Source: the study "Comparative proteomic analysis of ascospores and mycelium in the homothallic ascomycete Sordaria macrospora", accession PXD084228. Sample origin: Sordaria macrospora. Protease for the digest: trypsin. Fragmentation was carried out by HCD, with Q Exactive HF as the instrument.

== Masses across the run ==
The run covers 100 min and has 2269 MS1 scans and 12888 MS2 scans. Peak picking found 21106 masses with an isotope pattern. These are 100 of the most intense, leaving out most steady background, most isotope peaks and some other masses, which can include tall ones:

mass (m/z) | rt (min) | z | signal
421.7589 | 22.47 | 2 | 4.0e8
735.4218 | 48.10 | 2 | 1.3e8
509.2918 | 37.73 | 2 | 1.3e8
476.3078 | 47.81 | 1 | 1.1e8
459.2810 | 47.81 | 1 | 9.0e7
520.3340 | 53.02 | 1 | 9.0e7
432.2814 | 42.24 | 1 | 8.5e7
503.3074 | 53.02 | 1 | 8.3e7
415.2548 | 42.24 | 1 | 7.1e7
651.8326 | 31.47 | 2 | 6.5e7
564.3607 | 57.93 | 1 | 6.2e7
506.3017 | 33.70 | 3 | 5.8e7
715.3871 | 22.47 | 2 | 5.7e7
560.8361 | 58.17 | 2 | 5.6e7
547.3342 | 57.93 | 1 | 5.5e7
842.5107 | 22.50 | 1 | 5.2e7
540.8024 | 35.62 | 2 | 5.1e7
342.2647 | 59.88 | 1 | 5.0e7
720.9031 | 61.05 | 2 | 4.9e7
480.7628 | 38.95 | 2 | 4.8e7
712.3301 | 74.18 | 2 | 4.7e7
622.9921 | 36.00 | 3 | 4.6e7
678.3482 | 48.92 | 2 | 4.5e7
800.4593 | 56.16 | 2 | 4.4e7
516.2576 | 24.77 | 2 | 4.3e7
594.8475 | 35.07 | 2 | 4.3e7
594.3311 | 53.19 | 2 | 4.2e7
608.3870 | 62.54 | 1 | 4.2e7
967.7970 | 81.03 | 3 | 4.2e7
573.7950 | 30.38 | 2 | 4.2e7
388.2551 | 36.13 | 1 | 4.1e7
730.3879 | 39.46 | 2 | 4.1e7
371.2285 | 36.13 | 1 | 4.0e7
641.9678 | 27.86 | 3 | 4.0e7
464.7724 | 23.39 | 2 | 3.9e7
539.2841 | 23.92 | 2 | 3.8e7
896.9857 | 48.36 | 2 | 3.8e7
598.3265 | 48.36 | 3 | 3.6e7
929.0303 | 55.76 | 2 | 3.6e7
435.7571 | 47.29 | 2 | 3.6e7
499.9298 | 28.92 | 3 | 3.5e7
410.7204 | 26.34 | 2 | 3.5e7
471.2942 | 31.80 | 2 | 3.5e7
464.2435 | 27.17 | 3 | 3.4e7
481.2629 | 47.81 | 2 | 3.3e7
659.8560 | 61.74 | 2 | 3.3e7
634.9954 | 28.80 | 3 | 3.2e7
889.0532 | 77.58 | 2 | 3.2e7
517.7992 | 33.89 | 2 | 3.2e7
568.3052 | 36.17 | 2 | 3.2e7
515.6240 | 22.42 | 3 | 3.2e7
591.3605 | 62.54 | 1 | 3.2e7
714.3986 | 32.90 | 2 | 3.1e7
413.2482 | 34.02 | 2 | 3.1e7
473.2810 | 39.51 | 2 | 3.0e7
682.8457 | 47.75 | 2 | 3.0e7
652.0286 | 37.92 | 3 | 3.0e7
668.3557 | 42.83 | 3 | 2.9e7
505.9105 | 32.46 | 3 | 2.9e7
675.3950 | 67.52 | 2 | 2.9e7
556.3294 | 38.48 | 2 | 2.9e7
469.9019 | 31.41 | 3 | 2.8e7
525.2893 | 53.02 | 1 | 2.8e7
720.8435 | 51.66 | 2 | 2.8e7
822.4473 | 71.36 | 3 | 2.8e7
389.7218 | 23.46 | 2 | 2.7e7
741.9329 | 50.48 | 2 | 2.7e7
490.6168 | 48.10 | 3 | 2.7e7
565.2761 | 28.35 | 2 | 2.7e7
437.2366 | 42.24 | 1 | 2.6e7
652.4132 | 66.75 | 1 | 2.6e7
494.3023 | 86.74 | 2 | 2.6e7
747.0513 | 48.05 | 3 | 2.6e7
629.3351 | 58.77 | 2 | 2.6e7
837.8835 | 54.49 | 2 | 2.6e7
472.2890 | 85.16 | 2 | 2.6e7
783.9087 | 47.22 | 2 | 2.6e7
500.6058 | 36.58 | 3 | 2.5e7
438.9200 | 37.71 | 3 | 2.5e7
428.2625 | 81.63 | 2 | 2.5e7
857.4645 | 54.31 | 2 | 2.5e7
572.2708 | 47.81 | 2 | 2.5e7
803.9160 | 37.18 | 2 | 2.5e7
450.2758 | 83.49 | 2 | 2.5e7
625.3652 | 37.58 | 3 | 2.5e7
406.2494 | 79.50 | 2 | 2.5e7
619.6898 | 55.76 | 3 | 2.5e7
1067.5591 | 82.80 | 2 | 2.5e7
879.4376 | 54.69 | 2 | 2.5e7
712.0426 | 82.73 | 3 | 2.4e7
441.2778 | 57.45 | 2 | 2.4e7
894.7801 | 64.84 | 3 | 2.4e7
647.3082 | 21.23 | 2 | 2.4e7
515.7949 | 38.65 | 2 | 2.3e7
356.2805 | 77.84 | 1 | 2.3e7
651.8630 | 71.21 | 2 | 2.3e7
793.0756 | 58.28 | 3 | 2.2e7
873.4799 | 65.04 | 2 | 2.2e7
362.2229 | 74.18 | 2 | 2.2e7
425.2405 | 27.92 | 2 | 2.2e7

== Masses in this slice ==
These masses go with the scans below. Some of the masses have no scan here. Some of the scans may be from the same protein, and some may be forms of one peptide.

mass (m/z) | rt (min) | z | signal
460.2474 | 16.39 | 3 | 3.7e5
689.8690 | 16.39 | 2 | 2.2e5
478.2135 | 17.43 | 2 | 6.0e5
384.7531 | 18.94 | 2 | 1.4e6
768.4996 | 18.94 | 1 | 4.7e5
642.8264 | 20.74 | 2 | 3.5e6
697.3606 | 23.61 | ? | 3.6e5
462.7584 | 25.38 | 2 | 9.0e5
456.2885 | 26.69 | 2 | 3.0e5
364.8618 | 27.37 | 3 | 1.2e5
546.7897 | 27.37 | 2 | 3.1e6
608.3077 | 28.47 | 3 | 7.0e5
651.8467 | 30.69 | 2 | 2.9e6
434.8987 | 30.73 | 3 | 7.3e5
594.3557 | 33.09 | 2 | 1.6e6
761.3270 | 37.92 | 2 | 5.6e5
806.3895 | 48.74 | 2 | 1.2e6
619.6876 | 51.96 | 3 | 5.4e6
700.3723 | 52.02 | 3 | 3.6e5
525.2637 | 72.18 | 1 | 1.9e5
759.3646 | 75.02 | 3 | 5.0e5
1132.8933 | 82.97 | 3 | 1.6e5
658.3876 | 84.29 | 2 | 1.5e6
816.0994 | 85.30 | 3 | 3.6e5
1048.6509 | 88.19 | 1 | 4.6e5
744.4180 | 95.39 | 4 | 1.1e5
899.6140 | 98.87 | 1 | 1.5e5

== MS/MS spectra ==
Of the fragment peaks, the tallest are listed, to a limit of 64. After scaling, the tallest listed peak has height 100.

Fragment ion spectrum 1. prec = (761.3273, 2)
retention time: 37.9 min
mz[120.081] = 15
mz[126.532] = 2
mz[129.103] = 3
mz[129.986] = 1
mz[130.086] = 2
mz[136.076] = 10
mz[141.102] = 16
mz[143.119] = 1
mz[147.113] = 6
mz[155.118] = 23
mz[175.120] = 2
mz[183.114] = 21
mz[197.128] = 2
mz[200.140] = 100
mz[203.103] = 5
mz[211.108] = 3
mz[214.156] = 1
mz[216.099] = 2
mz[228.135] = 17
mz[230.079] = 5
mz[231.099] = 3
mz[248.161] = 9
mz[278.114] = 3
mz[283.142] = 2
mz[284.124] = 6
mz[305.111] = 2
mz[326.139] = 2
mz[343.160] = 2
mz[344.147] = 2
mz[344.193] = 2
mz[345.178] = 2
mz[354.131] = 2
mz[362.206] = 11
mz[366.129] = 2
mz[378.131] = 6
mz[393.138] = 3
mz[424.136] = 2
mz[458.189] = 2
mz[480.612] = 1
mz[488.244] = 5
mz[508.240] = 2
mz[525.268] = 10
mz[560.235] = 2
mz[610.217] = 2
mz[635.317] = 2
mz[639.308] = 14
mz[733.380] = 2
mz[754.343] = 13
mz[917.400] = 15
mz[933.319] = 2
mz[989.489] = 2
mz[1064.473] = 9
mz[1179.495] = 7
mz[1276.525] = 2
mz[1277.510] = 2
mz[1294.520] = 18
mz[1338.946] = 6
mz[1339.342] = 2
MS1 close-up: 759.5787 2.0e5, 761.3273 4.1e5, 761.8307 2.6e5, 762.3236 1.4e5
Peaks accounted for:
  200.140 a2
  1294.520 y10
  228.135 b2
  917.400 y7
  120.081 imm F
  639.308 y5
  754.343 y6
  362.206 y3
  525.268 y4
  136.076 imm Y
  1064.473 y8
  248.161 y2
  1179.495 y9
  378.131 internal DDF
  147.113 y1
  230.079 internal DN
  278.114 internal NY
  211.108 b2-NH3
  129.103 y1-H2O
  393.138 internal YDN
  344.147 internal IDD
  508.240 y4-NH3
  458.189 b4
  1276.525 y10-H2O
  326.139 b3-NH3
  1277.510 y10-NH3
  216.099 internal NT
  345.178 y3-NH3
  344.193 y3-H2O
  130.086 y1-NH3
  343.160 b3
First choice: NIDDFYDNYNTK
Reliability: 0.99
Other possibilities: n/a

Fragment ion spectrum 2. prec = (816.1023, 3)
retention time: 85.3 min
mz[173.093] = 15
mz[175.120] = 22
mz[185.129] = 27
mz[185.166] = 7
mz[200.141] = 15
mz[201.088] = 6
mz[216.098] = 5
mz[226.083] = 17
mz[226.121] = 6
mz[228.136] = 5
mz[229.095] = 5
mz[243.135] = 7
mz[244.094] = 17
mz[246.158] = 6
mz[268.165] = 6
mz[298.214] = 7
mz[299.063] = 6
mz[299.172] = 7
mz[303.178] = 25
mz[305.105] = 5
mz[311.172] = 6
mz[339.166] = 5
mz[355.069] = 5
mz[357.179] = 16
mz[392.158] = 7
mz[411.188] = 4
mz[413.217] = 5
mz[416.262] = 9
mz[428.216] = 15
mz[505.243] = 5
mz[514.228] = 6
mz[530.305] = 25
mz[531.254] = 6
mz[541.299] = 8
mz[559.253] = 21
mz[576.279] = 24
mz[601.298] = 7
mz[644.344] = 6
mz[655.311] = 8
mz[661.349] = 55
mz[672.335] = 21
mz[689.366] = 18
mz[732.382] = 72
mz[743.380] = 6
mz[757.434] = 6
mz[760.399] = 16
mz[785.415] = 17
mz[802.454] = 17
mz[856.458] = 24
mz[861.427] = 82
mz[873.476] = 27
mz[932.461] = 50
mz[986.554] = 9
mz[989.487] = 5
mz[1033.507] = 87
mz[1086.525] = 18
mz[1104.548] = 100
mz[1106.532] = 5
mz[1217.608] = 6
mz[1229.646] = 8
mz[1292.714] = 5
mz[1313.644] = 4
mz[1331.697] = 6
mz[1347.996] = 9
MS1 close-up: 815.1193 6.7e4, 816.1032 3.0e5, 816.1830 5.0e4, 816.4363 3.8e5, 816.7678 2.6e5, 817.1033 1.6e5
Peaks accounted for:
  1104.548 y11
  1033.507 y10
  861.427 y8
  732.382 y7
  661.349 y6
  932.461 y9
  873.476 b8
  185.129 b2
  303.178 y3
  530.305 y5
  576.279 b5
  856.458 b8-NH3
  175.120 y1
  559.253 b5-NH3
  672.335 b6-NH3
  689.366 b6
  1086.525 y11-H2O
  785.415 b7-NH3
  226.083 internal EN-H2O
  244.094 internal EN
  802.454 b7
  357.179 internal IEN
  173.093 internal AT
  200.141 internal NI-CO
  428.216 internal AIEN
  986.554 b9
  416.262 y4
  1229.646 b11
  243.135 internal IE
  392.158 internal NNY
  298.214 internal LLA
  299.172 b3
  246.158 y2
  1217.608 y12
  1331.697 y13
  201.088 internal AE
  228.136 internal NI
  339.166 internal IEN-H2O
  229.095 internal NN
  413.217 b4
  216.098 internal EN-CO
  505.243 internal NNYL
  1313.644 y13-H2O
First choice: LANNYLLAIENIATAEAMNLGAR
Reliability: 0.99
Other possibilities: n/a

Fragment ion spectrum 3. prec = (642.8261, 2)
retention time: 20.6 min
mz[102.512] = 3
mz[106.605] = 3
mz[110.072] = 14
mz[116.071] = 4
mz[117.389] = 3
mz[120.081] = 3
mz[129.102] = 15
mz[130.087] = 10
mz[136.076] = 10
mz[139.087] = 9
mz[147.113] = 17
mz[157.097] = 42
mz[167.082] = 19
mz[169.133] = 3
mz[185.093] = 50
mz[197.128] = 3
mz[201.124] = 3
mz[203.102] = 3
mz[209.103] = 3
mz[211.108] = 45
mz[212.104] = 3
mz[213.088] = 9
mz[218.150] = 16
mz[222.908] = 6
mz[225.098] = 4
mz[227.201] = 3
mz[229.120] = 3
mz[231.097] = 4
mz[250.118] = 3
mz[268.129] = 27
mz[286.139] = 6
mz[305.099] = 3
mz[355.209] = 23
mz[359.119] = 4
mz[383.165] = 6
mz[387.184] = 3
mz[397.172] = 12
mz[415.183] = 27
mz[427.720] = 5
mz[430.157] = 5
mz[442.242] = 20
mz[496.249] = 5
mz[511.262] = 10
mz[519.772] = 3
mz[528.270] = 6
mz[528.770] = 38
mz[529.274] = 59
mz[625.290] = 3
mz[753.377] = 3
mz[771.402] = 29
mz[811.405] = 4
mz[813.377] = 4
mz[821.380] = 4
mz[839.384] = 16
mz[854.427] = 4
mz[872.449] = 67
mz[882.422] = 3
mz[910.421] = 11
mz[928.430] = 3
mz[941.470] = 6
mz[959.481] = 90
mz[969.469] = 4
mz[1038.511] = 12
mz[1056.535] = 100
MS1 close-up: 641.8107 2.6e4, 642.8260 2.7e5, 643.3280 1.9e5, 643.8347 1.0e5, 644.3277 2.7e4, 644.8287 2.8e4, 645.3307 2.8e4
Peaks accounted for:
  1056.535 y10
  959.481 y9
  872.449 y8
  529.274 y5
  185.093 internal PS
  211.108 b2-H2O
  157.097 internal PS-CO
  528.770 y10 2+
  771.402 y7
  268.129 internal PST-H2O
  415.183 internal PSTE
  355.209 y3
  442.242 y4
  167.082 internal PS-H2O
  147.113 y1
  218.150 y2
  129.102 y1-H2O
  110.072 imm H
  130.087 y1-NH3
  511.262 y5-H2O
  213.088 internal TE-H2O
  286.139 internal PST
  528.270 internal PSTEI
  941.470 y9-H2O
  383.165 internal SSHA
  427.720 y8-H2O 2+
  231.097 internal TE
  225.098 internal SH
  209.103 internal HA
  229.120 b2
  201.124 a2
  625.290 b6-H2O
  197.128 internal VP
  169.133 internal VP-CO
  203.102 internal TE-CO
First choice: (ac)-SVPSTEISSHAK
Reliability: 0.99
Other possibilities: n/a

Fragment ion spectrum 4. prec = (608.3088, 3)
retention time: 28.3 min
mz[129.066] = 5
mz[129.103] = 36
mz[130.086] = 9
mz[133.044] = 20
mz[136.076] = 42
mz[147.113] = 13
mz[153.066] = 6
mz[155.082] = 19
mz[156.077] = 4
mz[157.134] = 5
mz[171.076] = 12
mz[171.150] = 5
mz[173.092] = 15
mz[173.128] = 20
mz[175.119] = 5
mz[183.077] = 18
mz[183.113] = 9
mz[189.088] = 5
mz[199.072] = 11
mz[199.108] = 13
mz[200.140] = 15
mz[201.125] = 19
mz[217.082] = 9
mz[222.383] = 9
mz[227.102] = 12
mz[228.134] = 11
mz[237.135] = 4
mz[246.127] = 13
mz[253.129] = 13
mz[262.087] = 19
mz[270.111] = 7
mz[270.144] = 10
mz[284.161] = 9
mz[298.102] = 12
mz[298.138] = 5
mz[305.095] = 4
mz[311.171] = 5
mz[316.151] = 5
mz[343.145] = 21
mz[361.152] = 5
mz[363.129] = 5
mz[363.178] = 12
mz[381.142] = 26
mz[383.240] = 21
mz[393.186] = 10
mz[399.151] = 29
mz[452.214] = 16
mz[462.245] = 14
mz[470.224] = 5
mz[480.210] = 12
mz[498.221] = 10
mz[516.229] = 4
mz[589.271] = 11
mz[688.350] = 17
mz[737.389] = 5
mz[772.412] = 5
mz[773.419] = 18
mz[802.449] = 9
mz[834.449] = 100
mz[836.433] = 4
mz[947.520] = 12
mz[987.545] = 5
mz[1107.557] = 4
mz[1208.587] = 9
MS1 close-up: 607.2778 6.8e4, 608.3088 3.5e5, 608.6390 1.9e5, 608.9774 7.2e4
Peaks accounted for:
  834.449 y7
  129.103 y1-H2O
  399.151 b4-H2O
  343.145 internal VTC(cam)-H2O
  383.240 y3
  133.044 imm C(cam)
  183.077 b2-H2O
  452.214 internal PEPQ
  173.092 a2
  462.245 internal PQHV
  147.113 y1
  298.102 b3-H2O
  363.178 internal PQH
  947.520 y8
  589.271 internal PEPQH
  498.221 b5-H2O
  130.086 y1-NH3
  1208.587 y10
  361.152 internal VTC(cam)
  316.151 internal DTV
  298.138 internal DTV-H2O
  737.389 y6
  1107.557 y9
  516.229 b5
First choice: EADTVVTC(cam)LPEPQHVK
Reliability: 0.99
Other possibilities: n/a

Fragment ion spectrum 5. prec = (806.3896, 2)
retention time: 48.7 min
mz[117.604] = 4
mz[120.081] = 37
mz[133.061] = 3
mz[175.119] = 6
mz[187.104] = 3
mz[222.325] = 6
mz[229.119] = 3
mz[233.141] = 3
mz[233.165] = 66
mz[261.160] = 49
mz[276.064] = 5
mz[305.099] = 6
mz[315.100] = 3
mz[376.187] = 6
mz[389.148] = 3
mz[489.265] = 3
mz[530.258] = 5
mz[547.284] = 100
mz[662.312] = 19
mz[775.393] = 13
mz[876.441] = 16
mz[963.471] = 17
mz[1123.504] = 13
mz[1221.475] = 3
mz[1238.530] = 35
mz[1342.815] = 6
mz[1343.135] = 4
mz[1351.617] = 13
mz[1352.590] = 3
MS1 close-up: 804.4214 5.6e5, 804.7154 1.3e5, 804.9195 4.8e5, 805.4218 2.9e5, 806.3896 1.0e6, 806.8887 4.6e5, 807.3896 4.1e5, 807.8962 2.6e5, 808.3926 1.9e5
Peaks accounted for:
  547.284 y5
  233.165 a2
  261.160 b2
  120.081 imm F
  1238.530 y11
  662.312 y6
  963.471 y9
  876.441 y8
  1123.504 y10
  1351.617 y12
  775.393 y7
  376.187 internal FID
  175.119 y1
  276.064 internal DC(cam)
  530.258 y5-NH3
  229.119 internal ID
  489.265 b4
  389.148 internal IDC(cam)
First choice: LFIDC(cam)STIDPTSSR
Reliability: 0.99
Other possibilities: n/a

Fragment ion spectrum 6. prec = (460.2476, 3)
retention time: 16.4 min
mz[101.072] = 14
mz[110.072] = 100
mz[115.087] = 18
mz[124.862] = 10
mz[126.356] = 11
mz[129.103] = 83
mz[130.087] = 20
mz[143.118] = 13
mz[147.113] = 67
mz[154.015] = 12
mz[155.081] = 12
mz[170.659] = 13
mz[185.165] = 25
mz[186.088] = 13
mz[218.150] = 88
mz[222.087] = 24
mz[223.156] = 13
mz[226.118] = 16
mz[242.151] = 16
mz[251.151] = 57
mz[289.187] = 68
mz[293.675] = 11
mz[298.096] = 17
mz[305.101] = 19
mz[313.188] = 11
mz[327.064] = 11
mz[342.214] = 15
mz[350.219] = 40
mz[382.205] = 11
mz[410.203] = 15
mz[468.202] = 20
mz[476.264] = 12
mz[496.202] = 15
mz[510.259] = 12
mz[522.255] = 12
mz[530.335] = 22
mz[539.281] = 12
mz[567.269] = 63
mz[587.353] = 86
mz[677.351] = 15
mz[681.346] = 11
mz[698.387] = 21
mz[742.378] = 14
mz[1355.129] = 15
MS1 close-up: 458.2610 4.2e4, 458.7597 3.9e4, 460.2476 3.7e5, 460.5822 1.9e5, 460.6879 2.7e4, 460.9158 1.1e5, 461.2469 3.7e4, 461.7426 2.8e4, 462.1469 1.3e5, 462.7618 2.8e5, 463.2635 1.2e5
Peaks accounted for:
  110.072 imm H
  218.150 y2
  587.353 y7
  129.103 y1-H2O
  289.187 y3
  147.113 y1
  567.269 b5
  251.151 internal LH
  350.219 b3
  185.165 a2
  530.335 y6
  698.387 y8-NH3
  130.087 y1-NH3
  468.202 internal LHC(cam)G
  298.096 internal HC(cam)
  226.118 internal PQ
  242.151 internal AGL
  101.072 imm Q
  186.088 internal QG
  223.156 internal LH-CO
  539.281 a5
  510.259 b4
  155.081 internal GP
  313.188 internal AGLA
First choice: VLHC(cam)GPQGAGLAAK
Reliability: 0.99
Other possibilities: n/a

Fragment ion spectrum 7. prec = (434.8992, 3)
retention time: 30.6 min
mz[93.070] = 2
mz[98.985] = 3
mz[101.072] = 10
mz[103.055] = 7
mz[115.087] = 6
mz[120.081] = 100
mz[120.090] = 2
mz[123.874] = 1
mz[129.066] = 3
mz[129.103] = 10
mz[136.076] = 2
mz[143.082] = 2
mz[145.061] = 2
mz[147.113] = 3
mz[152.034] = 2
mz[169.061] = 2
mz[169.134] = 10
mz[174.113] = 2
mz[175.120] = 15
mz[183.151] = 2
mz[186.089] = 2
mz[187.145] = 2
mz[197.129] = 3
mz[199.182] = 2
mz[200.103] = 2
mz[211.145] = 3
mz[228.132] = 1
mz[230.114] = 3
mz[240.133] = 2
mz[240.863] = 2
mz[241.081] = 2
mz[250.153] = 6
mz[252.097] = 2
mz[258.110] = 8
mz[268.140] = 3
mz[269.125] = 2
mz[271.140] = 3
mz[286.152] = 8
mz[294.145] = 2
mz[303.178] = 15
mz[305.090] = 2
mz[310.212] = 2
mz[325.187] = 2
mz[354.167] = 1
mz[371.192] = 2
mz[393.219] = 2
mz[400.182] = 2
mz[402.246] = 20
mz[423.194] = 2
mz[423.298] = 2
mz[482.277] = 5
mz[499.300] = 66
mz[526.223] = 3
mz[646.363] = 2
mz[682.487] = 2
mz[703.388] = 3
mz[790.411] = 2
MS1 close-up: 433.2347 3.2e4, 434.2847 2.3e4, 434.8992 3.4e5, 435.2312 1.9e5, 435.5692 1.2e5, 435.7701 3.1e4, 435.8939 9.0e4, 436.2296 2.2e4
Peaks accounted for:
  120.081 imm F
  499.300 y4
  402.246 y3
  175.120 y1
  303.178 y2
  101.072 imm Q
  169.134 internal PV-CO
  258.110 internal QE
  286.152 y2-NH3
  115.087 a2
  250.153 y4 2+
  482.277 y4-NH3
  197.129 internal PV
  703.388 y6
  271.140 b3
  230.114 internal QE-CO
  400.182 b4
  790.411 y7
  646.363 y5
  325.187 internal PVQ
  371.192 internal QEL
  200.103 internal AQ
  145.061 internal SG
  143.082 b2
  228.132 internal VQ
First choice: AAQELSGFPVQR
Reliability: 0.99
Other possibilities: n/a

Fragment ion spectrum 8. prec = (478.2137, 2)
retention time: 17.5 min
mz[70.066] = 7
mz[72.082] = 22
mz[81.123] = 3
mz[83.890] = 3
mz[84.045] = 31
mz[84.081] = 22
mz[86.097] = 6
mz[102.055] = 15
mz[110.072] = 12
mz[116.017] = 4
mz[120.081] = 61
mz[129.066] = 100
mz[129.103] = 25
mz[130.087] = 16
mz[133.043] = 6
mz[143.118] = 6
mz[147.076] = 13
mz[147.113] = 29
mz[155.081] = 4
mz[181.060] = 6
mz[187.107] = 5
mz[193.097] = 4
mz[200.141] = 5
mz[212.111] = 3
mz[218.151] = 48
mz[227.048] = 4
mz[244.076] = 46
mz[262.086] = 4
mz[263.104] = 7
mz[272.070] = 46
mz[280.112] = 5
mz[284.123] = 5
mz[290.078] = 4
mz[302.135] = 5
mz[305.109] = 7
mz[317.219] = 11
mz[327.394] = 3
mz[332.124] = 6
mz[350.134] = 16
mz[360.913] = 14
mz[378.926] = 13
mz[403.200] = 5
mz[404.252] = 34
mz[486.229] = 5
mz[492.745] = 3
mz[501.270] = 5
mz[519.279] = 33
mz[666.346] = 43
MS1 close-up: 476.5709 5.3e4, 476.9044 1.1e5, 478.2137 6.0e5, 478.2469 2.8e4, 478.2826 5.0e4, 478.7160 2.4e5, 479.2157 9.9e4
Peaks accounted for:
  120.081 imm F
  218.151 y2
  272.070 b2-H2O
  666.346 y6
  404.252 y4
  519.279 y5
  84.045 imm E-H2O
  147.113 y1
  129.103 y1-H2O
  72.082 imm V
  84.081 imm K-NH3
  350.134 internal FDS
  130.087 y1-NH3
  102.055 a1
  317.219 y3
  263.104 internal FD
  332.124 internal FDS-H2O
  133.043 imm C(cam)
  302.135 internal DSV
  187.107 internal SV
  200.141 y2-H2O
  284.123 internal DSV-H2O
  501.270 y5-H2O
  262.086 a2
  290.078 b2
First choice: EC(cam)FDSVAK
Reliability: 0.99
Other possibilities: n/a

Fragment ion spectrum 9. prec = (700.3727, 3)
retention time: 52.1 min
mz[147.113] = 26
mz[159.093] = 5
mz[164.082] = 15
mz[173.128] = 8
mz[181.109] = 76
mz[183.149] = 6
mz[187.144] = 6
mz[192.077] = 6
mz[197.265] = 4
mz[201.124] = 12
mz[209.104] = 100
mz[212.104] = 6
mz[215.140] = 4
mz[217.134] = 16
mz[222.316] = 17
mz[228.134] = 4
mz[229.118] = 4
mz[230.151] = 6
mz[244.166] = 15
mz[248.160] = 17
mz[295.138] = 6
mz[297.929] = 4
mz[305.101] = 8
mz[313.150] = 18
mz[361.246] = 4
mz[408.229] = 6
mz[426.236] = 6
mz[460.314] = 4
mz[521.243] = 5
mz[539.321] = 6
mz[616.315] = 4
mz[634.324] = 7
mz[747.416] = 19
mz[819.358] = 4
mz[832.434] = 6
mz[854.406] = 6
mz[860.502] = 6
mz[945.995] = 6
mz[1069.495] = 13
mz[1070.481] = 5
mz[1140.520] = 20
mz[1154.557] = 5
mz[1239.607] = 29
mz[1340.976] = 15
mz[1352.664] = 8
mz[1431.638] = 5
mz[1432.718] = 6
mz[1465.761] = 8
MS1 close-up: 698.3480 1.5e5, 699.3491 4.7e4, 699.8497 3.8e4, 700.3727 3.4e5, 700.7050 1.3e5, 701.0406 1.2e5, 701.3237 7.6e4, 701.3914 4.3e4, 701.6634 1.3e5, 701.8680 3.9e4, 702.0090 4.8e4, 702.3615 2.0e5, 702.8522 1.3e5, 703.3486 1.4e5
Peaks accounted for:
  209.104 b2
  181.109 a2
  1239.607 y11
  147.113 y1
  1140.520 y10
  747.416 b7
  313.150 internal PNT
  248.160 y2
  1069.495 y9
  1465.761 y13
  1352.664 y12
  634.324 b6
  212.104 internal PN
  295.138 internal PNT-H2O
  187.144 internal TI-CO
  539.321 internal PNTIL
  854.406 y7
  230.151 y2-H2O
  860.502 b8
  426.236 internal PNTI
  945.995 y17 2+
  521.243 b5
  361.246 y3
  460.314 y4
  215.140 internal TI
  616.315 b6-H2O
First choice: HAPNTILIVATNPC(cam)DVLTK + a sodium ion in place of a proton (+21.982 Da) (site open)
Reliability: 0.90
Other possibilities: n/a

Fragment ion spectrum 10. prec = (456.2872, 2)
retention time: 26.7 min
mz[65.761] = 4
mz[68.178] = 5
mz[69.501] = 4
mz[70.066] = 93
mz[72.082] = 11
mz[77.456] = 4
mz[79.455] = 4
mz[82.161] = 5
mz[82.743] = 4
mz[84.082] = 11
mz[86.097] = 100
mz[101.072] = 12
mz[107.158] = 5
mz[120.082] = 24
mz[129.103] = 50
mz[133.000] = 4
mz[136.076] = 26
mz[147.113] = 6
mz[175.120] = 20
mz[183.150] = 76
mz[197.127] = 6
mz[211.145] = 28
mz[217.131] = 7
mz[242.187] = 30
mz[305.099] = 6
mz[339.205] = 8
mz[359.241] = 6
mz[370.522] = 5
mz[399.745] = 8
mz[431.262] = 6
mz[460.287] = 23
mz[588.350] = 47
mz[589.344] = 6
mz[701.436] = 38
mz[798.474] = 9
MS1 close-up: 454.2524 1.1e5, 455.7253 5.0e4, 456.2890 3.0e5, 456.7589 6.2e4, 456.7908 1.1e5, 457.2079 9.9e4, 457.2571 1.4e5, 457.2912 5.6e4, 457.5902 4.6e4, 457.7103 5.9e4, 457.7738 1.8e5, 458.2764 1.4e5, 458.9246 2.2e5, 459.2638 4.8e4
Peaks accounted for:
  86.097 imm L/I
  70.066 imm P
  183.150 a2
  588.350 y5
  701.436 y6
  211.145 b2
  460.287 y4
  175.120 y1
  101.072 imm Q
  798.474 y7
  399.745 y7 2+
  339.205 internal PLQ
  359.241 y3
First choice: IPLQTLAR
Reliability: 0.99
Other possibilities: n/a

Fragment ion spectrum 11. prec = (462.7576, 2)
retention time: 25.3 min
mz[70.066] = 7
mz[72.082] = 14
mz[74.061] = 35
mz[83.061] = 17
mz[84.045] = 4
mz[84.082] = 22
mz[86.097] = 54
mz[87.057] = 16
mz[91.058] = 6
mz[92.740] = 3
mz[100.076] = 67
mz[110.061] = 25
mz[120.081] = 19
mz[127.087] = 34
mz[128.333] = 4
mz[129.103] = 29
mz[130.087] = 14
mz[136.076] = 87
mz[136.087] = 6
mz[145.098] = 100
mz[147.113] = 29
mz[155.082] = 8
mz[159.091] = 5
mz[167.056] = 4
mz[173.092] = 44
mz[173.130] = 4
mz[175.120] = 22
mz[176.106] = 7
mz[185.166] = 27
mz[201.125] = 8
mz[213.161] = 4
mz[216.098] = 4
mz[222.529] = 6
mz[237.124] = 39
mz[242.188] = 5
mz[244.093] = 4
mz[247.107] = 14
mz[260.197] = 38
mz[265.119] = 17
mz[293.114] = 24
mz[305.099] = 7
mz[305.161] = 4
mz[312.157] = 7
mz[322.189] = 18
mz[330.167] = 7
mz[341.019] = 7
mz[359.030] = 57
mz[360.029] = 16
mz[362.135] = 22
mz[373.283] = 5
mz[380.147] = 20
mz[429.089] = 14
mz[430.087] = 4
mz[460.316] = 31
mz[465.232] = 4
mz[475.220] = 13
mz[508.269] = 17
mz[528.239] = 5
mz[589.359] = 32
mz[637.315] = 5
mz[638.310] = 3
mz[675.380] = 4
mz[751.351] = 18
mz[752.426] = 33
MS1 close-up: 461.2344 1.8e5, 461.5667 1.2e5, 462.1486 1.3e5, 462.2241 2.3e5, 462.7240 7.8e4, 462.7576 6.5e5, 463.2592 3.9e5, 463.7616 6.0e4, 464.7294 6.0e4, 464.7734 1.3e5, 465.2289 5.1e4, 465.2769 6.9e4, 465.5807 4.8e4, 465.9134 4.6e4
Peaks accounted for:
  145.098 a2
  136.076 imm Y
  86.097 imm L/I
  173.092 b2
  260.197 y2
  74.061 imm T
  752.426 y6
  589.359 y5
  460.316 y4
  147.113 y1
  129.103 y1-H2O
  362.135 internal YES-H2O
  84.082 imm K-NH3
  380.147 internal YES
  130.087 y1-NH3
  155.082 b2-H2O
  312.157 internal ESI-H2O
  330.167 internal ESI
  242.188 y2-H2O
  373.283 y3
  84.045 imm E-H2O
First choice: ATYESILK
Reliability: 0.99
Other possibilities: n/a

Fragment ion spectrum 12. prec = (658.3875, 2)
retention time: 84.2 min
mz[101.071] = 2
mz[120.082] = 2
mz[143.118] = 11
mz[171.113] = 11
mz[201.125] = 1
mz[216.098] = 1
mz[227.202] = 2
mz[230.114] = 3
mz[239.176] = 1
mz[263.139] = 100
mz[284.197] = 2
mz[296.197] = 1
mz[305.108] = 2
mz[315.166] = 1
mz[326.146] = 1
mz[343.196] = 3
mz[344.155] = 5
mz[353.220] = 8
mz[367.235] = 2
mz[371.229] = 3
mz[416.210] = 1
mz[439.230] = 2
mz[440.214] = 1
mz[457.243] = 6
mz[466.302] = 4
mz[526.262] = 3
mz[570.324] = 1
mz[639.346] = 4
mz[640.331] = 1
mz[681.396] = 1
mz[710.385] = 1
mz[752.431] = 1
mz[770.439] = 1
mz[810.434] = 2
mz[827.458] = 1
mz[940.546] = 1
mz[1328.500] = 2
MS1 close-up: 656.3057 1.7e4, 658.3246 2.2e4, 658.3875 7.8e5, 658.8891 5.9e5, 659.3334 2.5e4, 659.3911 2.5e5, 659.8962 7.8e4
Peaks accounted for: none
First choice: unknown

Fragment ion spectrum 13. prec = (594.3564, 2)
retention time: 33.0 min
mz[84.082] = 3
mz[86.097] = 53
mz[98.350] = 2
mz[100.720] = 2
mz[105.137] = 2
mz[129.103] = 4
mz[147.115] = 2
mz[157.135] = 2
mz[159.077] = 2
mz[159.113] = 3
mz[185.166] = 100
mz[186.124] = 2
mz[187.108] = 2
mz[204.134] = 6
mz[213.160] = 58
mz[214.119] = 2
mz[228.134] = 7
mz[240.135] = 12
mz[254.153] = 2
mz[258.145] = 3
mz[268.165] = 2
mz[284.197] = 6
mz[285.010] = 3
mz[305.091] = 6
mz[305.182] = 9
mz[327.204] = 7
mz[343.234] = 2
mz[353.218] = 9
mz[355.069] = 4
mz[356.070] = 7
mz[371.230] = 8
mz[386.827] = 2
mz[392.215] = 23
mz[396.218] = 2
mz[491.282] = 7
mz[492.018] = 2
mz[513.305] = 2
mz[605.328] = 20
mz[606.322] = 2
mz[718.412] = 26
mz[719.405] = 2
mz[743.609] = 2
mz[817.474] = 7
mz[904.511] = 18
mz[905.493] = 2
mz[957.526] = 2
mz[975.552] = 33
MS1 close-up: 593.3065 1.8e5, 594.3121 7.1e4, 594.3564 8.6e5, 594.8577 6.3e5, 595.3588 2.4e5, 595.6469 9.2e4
Peaks accounted for:
  185.166 a2
  213.160 b2
  86.097 imm L/I
  975.552 y10
  718.412 y7
  392.215 y4
  605.328 y6
  904.511 y9
  240.135 internal ASV-H2O
  353.218 b4-H2O
  305.182 y3
  371.230 b4
  327.204 internal VIN
  491.282 y5
  817.474 y8
  228.134 internal IN
  284.197 b3
  204.134 y2
  129.103 y1-H2O
  258.145 internal ASV
  84.082 imm K-NH3
  186.124 y2-H2O
  343.234 a4
  214.119 internal NV
  159.077 internal AS
  187.108 y2-NH3
  147.115 y1
First choice: VLASVINVSTGK
Reliability: 0.99
Other possibilities: n/a

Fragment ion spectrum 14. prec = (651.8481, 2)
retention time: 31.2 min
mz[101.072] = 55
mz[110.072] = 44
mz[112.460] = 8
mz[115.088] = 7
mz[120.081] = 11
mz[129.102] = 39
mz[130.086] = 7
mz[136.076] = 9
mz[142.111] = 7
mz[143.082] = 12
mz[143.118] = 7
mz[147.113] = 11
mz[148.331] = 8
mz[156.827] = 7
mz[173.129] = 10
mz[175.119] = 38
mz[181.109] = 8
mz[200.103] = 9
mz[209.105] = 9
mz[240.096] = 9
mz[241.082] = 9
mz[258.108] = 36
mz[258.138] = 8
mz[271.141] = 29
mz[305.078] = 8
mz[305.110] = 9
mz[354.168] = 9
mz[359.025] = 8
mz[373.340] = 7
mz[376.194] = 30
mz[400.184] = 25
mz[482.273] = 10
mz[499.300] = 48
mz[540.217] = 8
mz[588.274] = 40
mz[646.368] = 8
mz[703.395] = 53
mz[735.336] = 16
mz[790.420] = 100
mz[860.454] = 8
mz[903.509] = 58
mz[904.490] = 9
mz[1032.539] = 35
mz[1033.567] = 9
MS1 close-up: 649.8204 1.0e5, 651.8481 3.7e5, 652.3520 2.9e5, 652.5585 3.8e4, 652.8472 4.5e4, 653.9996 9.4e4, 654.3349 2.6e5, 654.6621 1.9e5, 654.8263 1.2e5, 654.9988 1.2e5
Same neutral mass as scan 7, at another charge. Recurring here: that scan's b2, b3, b4, y1, y4, y5, y6 and y7.
Peaks accounted for:
  790.420 y7
  903.509 y8
  101.072 imm Q
  703.395 y6
  499.300 y4
  175.119 y1
  258.108 internal QE
  1032.539 y9
  271.141 b3
  400.184 b4
  143.082 b2
  120.081 imm F
  482.273 y4-NH3
  200.103 internal AQ
  646.368 y5
  115.088 a2
First choice: AAQELSGFPVQR
Reliability: 0.99
Other possibilities: n/a

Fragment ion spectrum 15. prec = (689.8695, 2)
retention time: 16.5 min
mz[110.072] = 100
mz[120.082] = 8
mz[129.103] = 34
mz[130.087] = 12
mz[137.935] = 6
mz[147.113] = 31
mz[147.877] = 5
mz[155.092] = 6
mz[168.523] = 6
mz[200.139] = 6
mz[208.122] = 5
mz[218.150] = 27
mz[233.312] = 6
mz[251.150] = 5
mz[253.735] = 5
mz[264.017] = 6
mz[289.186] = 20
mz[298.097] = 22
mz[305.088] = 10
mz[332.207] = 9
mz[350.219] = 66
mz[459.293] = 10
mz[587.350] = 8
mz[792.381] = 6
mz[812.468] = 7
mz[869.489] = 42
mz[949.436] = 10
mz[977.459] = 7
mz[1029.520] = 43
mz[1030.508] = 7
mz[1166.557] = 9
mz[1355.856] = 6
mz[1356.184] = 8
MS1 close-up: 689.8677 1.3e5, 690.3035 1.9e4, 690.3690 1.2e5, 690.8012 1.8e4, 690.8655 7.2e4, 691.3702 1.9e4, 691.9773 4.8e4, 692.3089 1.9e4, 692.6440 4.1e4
The same neutral mass as scan 6, in a different charge state and at about the same time. The peaks in common include scan 6's b3, y1, y2, y3 and y7.
Peaks accounted for:
  110.072 imm H
  350.219 b3
  1029.520 y11
  869.489 y10
  129.103 y1-H2O
  147.113 y1
  218.150 y2
  298.097 internal HC(cam)
  289.186 y3
  130.087 y1-NH3
  459.293 y5
  332.207 b3-H2O
  1166.557 y12
  587.350 y7
  977.459 b10
  812.468 y9
  792.381 b7
  200.139 y2-H2O
  251.150 internal LH
First choice: VLHC(cam)GPQGAGLAAK
Reliability: 0.99
Other possibilities: n/a

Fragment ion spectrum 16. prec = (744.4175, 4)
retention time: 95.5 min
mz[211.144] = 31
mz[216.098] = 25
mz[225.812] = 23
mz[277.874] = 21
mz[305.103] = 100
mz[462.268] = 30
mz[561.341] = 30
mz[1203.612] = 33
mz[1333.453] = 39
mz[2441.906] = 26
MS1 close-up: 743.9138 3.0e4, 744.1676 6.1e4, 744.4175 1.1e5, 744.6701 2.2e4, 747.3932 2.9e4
Peaks accounted for:
  1203.612 y11
  462.268 y4
  561.341 y5
  216.098 b2
First choice: TNYGVASVLVSILEPIITNADQLVTVSR picked at isotope +2
Reliability: 0.55
Other possibilities: another sequence or form, 0.45

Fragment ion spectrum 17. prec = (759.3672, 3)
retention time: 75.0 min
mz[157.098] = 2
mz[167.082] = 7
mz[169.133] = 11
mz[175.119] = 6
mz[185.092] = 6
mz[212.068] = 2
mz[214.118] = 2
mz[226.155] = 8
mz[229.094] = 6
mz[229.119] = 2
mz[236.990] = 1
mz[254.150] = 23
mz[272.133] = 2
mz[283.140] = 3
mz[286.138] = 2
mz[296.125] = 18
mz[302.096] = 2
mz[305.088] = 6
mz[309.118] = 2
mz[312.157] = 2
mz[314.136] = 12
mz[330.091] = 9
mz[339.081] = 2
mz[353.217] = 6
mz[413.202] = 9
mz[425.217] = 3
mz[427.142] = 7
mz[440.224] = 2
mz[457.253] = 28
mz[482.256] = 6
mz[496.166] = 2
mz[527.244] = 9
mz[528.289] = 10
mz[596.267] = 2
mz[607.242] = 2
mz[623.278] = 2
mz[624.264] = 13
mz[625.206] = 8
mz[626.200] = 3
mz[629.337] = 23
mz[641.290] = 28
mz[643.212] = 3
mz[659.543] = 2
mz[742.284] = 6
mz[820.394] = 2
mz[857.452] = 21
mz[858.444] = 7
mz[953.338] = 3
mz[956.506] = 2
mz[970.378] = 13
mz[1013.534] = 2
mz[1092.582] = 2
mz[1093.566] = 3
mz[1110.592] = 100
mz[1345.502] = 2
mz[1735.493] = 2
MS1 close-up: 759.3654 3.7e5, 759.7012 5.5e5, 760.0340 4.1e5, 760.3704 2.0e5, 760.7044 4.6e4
Peaks accounted for:
  1110.592 y11
  457.253 y4
  641.290 internal PSEVNN
  629.337 y6
  254.150 internal VPG
  857.452 y8
  296.125 internal PSE-H2O
  970.378 b8
  314.136 internal PSE
  528.289 y5
  330.091 b2
  413.202 internal PSEV
  527.244 internal PSEVN
  625.206 b5-H2O
  427.142 b3
  167.082 internal PS-H2O
  742.284 b6
  185.092 internal PS
  175.119 y1
  353.217 internal VPGV
  229.094 internal NN
  643.212 b5
  953.338 b8-NH3
  283.140 internal PAN
  425.217 internal VNNP
  1093.566 y11-NH3
  229.119 internal EV
  440.224 y4-NH3
  496.166 b4-H2O
  956.506 y9
  1013.534 y10
  214.118 internal VN
  302.096 a2
  157.098 internal GV
  1092.582 y11-H2O
  272.133 y2-NH3
First choice: C(pyrocam)WPSEVNNPVPGVVETAPANR
Reliability: 0.75
Other possibilities: another sequence or form, 0.25

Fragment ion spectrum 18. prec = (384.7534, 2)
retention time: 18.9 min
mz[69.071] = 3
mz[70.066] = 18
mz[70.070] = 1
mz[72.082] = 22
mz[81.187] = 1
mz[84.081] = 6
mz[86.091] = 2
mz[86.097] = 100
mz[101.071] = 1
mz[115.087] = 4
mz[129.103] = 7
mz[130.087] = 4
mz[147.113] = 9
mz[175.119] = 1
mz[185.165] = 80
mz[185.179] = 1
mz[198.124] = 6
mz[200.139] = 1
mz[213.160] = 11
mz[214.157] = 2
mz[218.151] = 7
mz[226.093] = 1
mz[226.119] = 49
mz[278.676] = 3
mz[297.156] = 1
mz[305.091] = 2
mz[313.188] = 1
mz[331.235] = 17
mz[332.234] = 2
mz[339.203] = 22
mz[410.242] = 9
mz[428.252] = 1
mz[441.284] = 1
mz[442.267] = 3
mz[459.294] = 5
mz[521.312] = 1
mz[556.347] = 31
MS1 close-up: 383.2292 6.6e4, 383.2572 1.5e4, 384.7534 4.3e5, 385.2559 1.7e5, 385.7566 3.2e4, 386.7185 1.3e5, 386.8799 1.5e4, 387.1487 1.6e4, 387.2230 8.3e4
Peaks accounted for:
  86.097 imm L/I
  185.165 a2
  226.119 internal PQ
  556.347 y5
  339.203 internal PQI
  72.082 imm V
  70.066 imm P
  331.235 y3
  213.160 b2
  147.113 y1
  410.242 internal PQIA
  218.151 y2
  129.103 y1-H2O
  198.124 internal PQ-CO
  84.081 imm K-NH3
  459.294 y4
  130.087 y1-NH3
  442.267 y4-NH3
  278.676 y5 2+
  441.284 y4-H2O
  101.071 imm Q
  200.139 y2-H2O
  313.188 internal QIA
First choice: IVPQIAK
Reliability: 0.99
Other possibilities: n/a

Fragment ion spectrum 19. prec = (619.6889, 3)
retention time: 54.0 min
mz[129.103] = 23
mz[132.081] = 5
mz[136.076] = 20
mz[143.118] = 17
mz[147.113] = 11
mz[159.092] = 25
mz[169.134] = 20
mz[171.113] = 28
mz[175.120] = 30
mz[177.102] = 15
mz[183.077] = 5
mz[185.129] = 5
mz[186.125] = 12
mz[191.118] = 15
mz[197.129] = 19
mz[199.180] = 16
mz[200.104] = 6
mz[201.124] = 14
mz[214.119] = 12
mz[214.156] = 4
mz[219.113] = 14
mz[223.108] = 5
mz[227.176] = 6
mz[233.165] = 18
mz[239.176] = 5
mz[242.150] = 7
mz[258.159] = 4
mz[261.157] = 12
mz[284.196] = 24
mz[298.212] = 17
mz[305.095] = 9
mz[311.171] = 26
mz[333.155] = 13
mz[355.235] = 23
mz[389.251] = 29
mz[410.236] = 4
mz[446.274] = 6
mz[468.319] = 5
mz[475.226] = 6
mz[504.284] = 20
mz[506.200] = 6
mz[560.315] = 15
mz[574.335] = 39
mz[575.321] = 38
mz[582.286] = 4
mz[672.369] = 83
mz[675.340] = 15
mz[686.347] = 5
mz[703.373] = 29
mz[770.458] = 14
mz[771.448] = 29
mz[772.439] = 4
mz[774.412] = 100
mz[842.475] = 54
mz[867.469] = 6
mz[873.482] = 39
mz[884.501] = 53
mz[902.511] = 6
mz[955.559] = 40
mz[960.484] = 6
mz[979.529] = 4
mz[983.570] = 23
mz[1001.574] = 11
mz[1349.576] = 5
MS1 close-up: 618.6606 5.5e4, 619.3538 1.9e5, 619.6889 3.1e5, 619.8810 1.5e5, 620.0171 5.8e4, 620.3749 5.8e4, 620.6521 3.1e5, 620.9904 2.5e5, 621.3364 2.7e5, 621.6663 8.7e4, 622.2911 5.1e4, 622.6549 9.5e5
Peaks accounted for: none
First choice: unidentified

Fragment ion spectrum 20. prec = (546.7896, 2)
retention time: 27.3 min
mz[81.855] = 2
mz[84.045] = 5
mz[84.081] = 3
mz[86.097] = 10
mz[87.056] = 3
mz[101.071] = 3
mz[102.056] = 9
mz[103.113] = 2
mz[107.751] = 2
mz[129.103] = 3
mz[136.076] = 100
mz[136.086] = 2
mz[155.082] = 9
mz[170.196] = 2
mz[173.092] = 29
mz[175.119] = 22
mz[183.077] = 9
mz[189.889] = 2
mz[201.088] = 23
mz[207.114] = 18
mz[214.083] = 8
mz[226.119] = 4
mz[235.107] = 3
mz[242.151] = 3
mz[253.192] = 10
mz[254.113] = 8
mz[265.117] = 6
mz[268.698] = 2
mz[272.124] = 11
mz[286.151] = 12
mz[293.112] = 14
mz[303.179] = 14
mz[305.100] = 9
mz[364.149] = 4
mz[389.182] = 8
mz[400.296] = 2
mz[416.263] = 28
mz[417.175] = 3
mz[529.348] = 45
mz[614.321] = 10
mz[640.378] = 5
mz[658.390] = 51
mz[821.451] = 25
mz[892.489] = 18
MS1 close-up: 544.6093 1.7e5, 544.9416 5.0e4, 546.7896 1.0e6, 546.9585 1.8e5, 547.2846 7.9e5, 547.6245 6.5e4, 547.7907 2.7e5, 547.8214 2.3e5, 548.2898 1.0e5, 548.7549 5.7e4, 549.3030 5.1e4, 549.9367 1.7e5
Peaks accounted for:
  136.076 imm Y
  658.390 y5
  529.348 y4
  173.092 a2
  416.263 y3
  821.451 y6
  201.088 b2
  175.119 y1
  892.489 y7
  207.114 internal AY-CO
  303.179 y2
  293.112 internal YE
  286.151 y2-NH3
  272.124 b3
  86.097 imm L/I
  102.056 a1
  183.077 b2-H2O
  254.113 b3-H2O
  265.117 internal YE-CO
  84.045 imm E-H2O
  640.378 y5-H2O
  364.149 internal AYE
  101.071 imm Q
  417.175 b4-H2O
  235.107 internal AY
  242.151 internal IQ
First choice: EAAYEIIQR
Reliability: 0.99
Other possibilities: n/a

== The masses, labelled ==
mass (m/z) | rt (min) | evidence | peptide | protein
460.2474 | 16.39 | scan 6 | VLHC(cam)GPQGAGLAAK | 3-hydroxyisobutyrate dehydrogenase (A0A8S8ZUH6)
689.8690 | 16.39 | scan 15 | VLHC(cam)GPQGAGLAAK | 3-hydroxyisobutyrate dehydrogenase (A0A8S8ZUH6)
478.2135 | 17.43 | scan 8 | EC(cam)FDSVAK | L-lactate dehydrogenase (A0A8S8ZVU1)
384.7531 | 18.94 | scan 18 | IVPQIAK | L-lactate dehydrogenase (A0A8S8ZVU1)
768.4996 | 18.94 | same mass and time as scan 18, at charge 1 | IVPQIAK | L-lactate dehydrogenase (A0A8S8ZVU1)
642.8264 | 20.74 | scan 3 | (ac)-SVPSTEISSHAK | L-lactate dehydrogenase (A0A8S8ZVU1)
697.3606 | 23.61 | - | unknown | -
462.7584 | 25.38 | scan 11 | ATYESILK | 3-hydroxyisobutyrate dehydrogenase (A0A8S8ZUH6)
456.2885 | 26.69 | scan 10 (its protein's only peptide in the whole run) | IPLQTLAR | Large ribosomal subunit protein mL44 (A0A8S8ZWU2) (rests on one peptide)
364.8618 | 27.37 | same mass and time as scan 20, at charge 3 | EAAYEIIQR | L-lactate dehydrogenase (A0A8S8ZVU1)
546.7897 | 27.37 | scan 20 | EAAYEIIQR | L-lactate dehydrogenase (A0A8S8ZVU1)
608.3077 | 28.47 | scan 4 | EADTVVTC(cam)LPEPQHVK | 3-hydroxyisobutyrate dehydrogenase (A0A8S8ZUH6)
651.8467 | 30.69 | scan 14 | AAQELSGFPVQR | L-lactate dehydrogenase (A0A8S8ZVU1)
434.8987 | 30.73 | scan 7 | AAQELSGFPVQR | L-lactate dehydrogenase (A0A8S8ZVU1)
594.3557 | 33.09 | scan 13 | VLASVINVSTGK | 3-hydroxyisobutyrate dehydrogenase (A0A8S8ZUH6)
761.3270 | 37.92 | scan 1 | NIDDFYDNYNTK | Clathrin light chain (A0A8S8ZYA3)
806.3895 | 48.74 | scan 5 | LFIDC(cam)STIDPTSSR | 3-hydroxyisobutyrate dehydrogenase (A0A8S8ZUH6)
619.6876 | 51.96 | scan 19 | unknown | -
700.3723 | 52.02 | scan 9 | HAPNTILIVATNPC(cam)DVLTK with a sodium ion in place of a proton (+21.982 Da); the site is not settled | L-lactate dehydrogenase (A0A8S8ZVU1)
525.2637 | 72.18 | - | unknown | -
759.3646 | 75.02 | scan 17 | C(pyrocam)WPSEVNNPVPGVVETAPANR (uncertain) | 3-hydroxyisobutyrate dehydrogenase (A0A8S8ZUH6), if the peptide is right
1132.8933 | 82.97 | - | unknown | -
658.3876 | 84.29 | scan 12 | unknown | -
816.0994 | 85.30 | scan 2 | LANNYLLAIENIATAEAMNLGAR | 3-hydroxyisobutyrate dehydrogenase (A0A8S8ZUH6)
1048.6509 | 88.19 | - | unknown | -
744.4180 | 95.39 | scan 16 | TNYGVASVLVSILEPIITNADQLVTVSR picked at isotope +2 (uncertain) | L-lactate dehydrogenase (A0A8S8ZVU1), if the peptide is right
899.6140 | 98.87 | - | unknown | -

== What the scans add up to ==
- Scans 2, 4, 5, 6, 11, 13 and 15: 6 peptides of 3-hydroxyisobutyrate dehydrogenase (SMACR_04681, A0A8S8ZUH6). These scans cover residues 93-116, 127-140, 199-235 and 242-253 of its 338 residues. Scan 17 may belong here too.
- Scans 3, 7, 8, 9, 14, 18 and 20: 6 peptides of L-lactate dehydrogenase (SMACR_01412, A0A8S8ZVU1). These scans cover residues 2-13, 112-149, 228-236 and 315-322 of its 324 residues. Scan 16 may belong here too.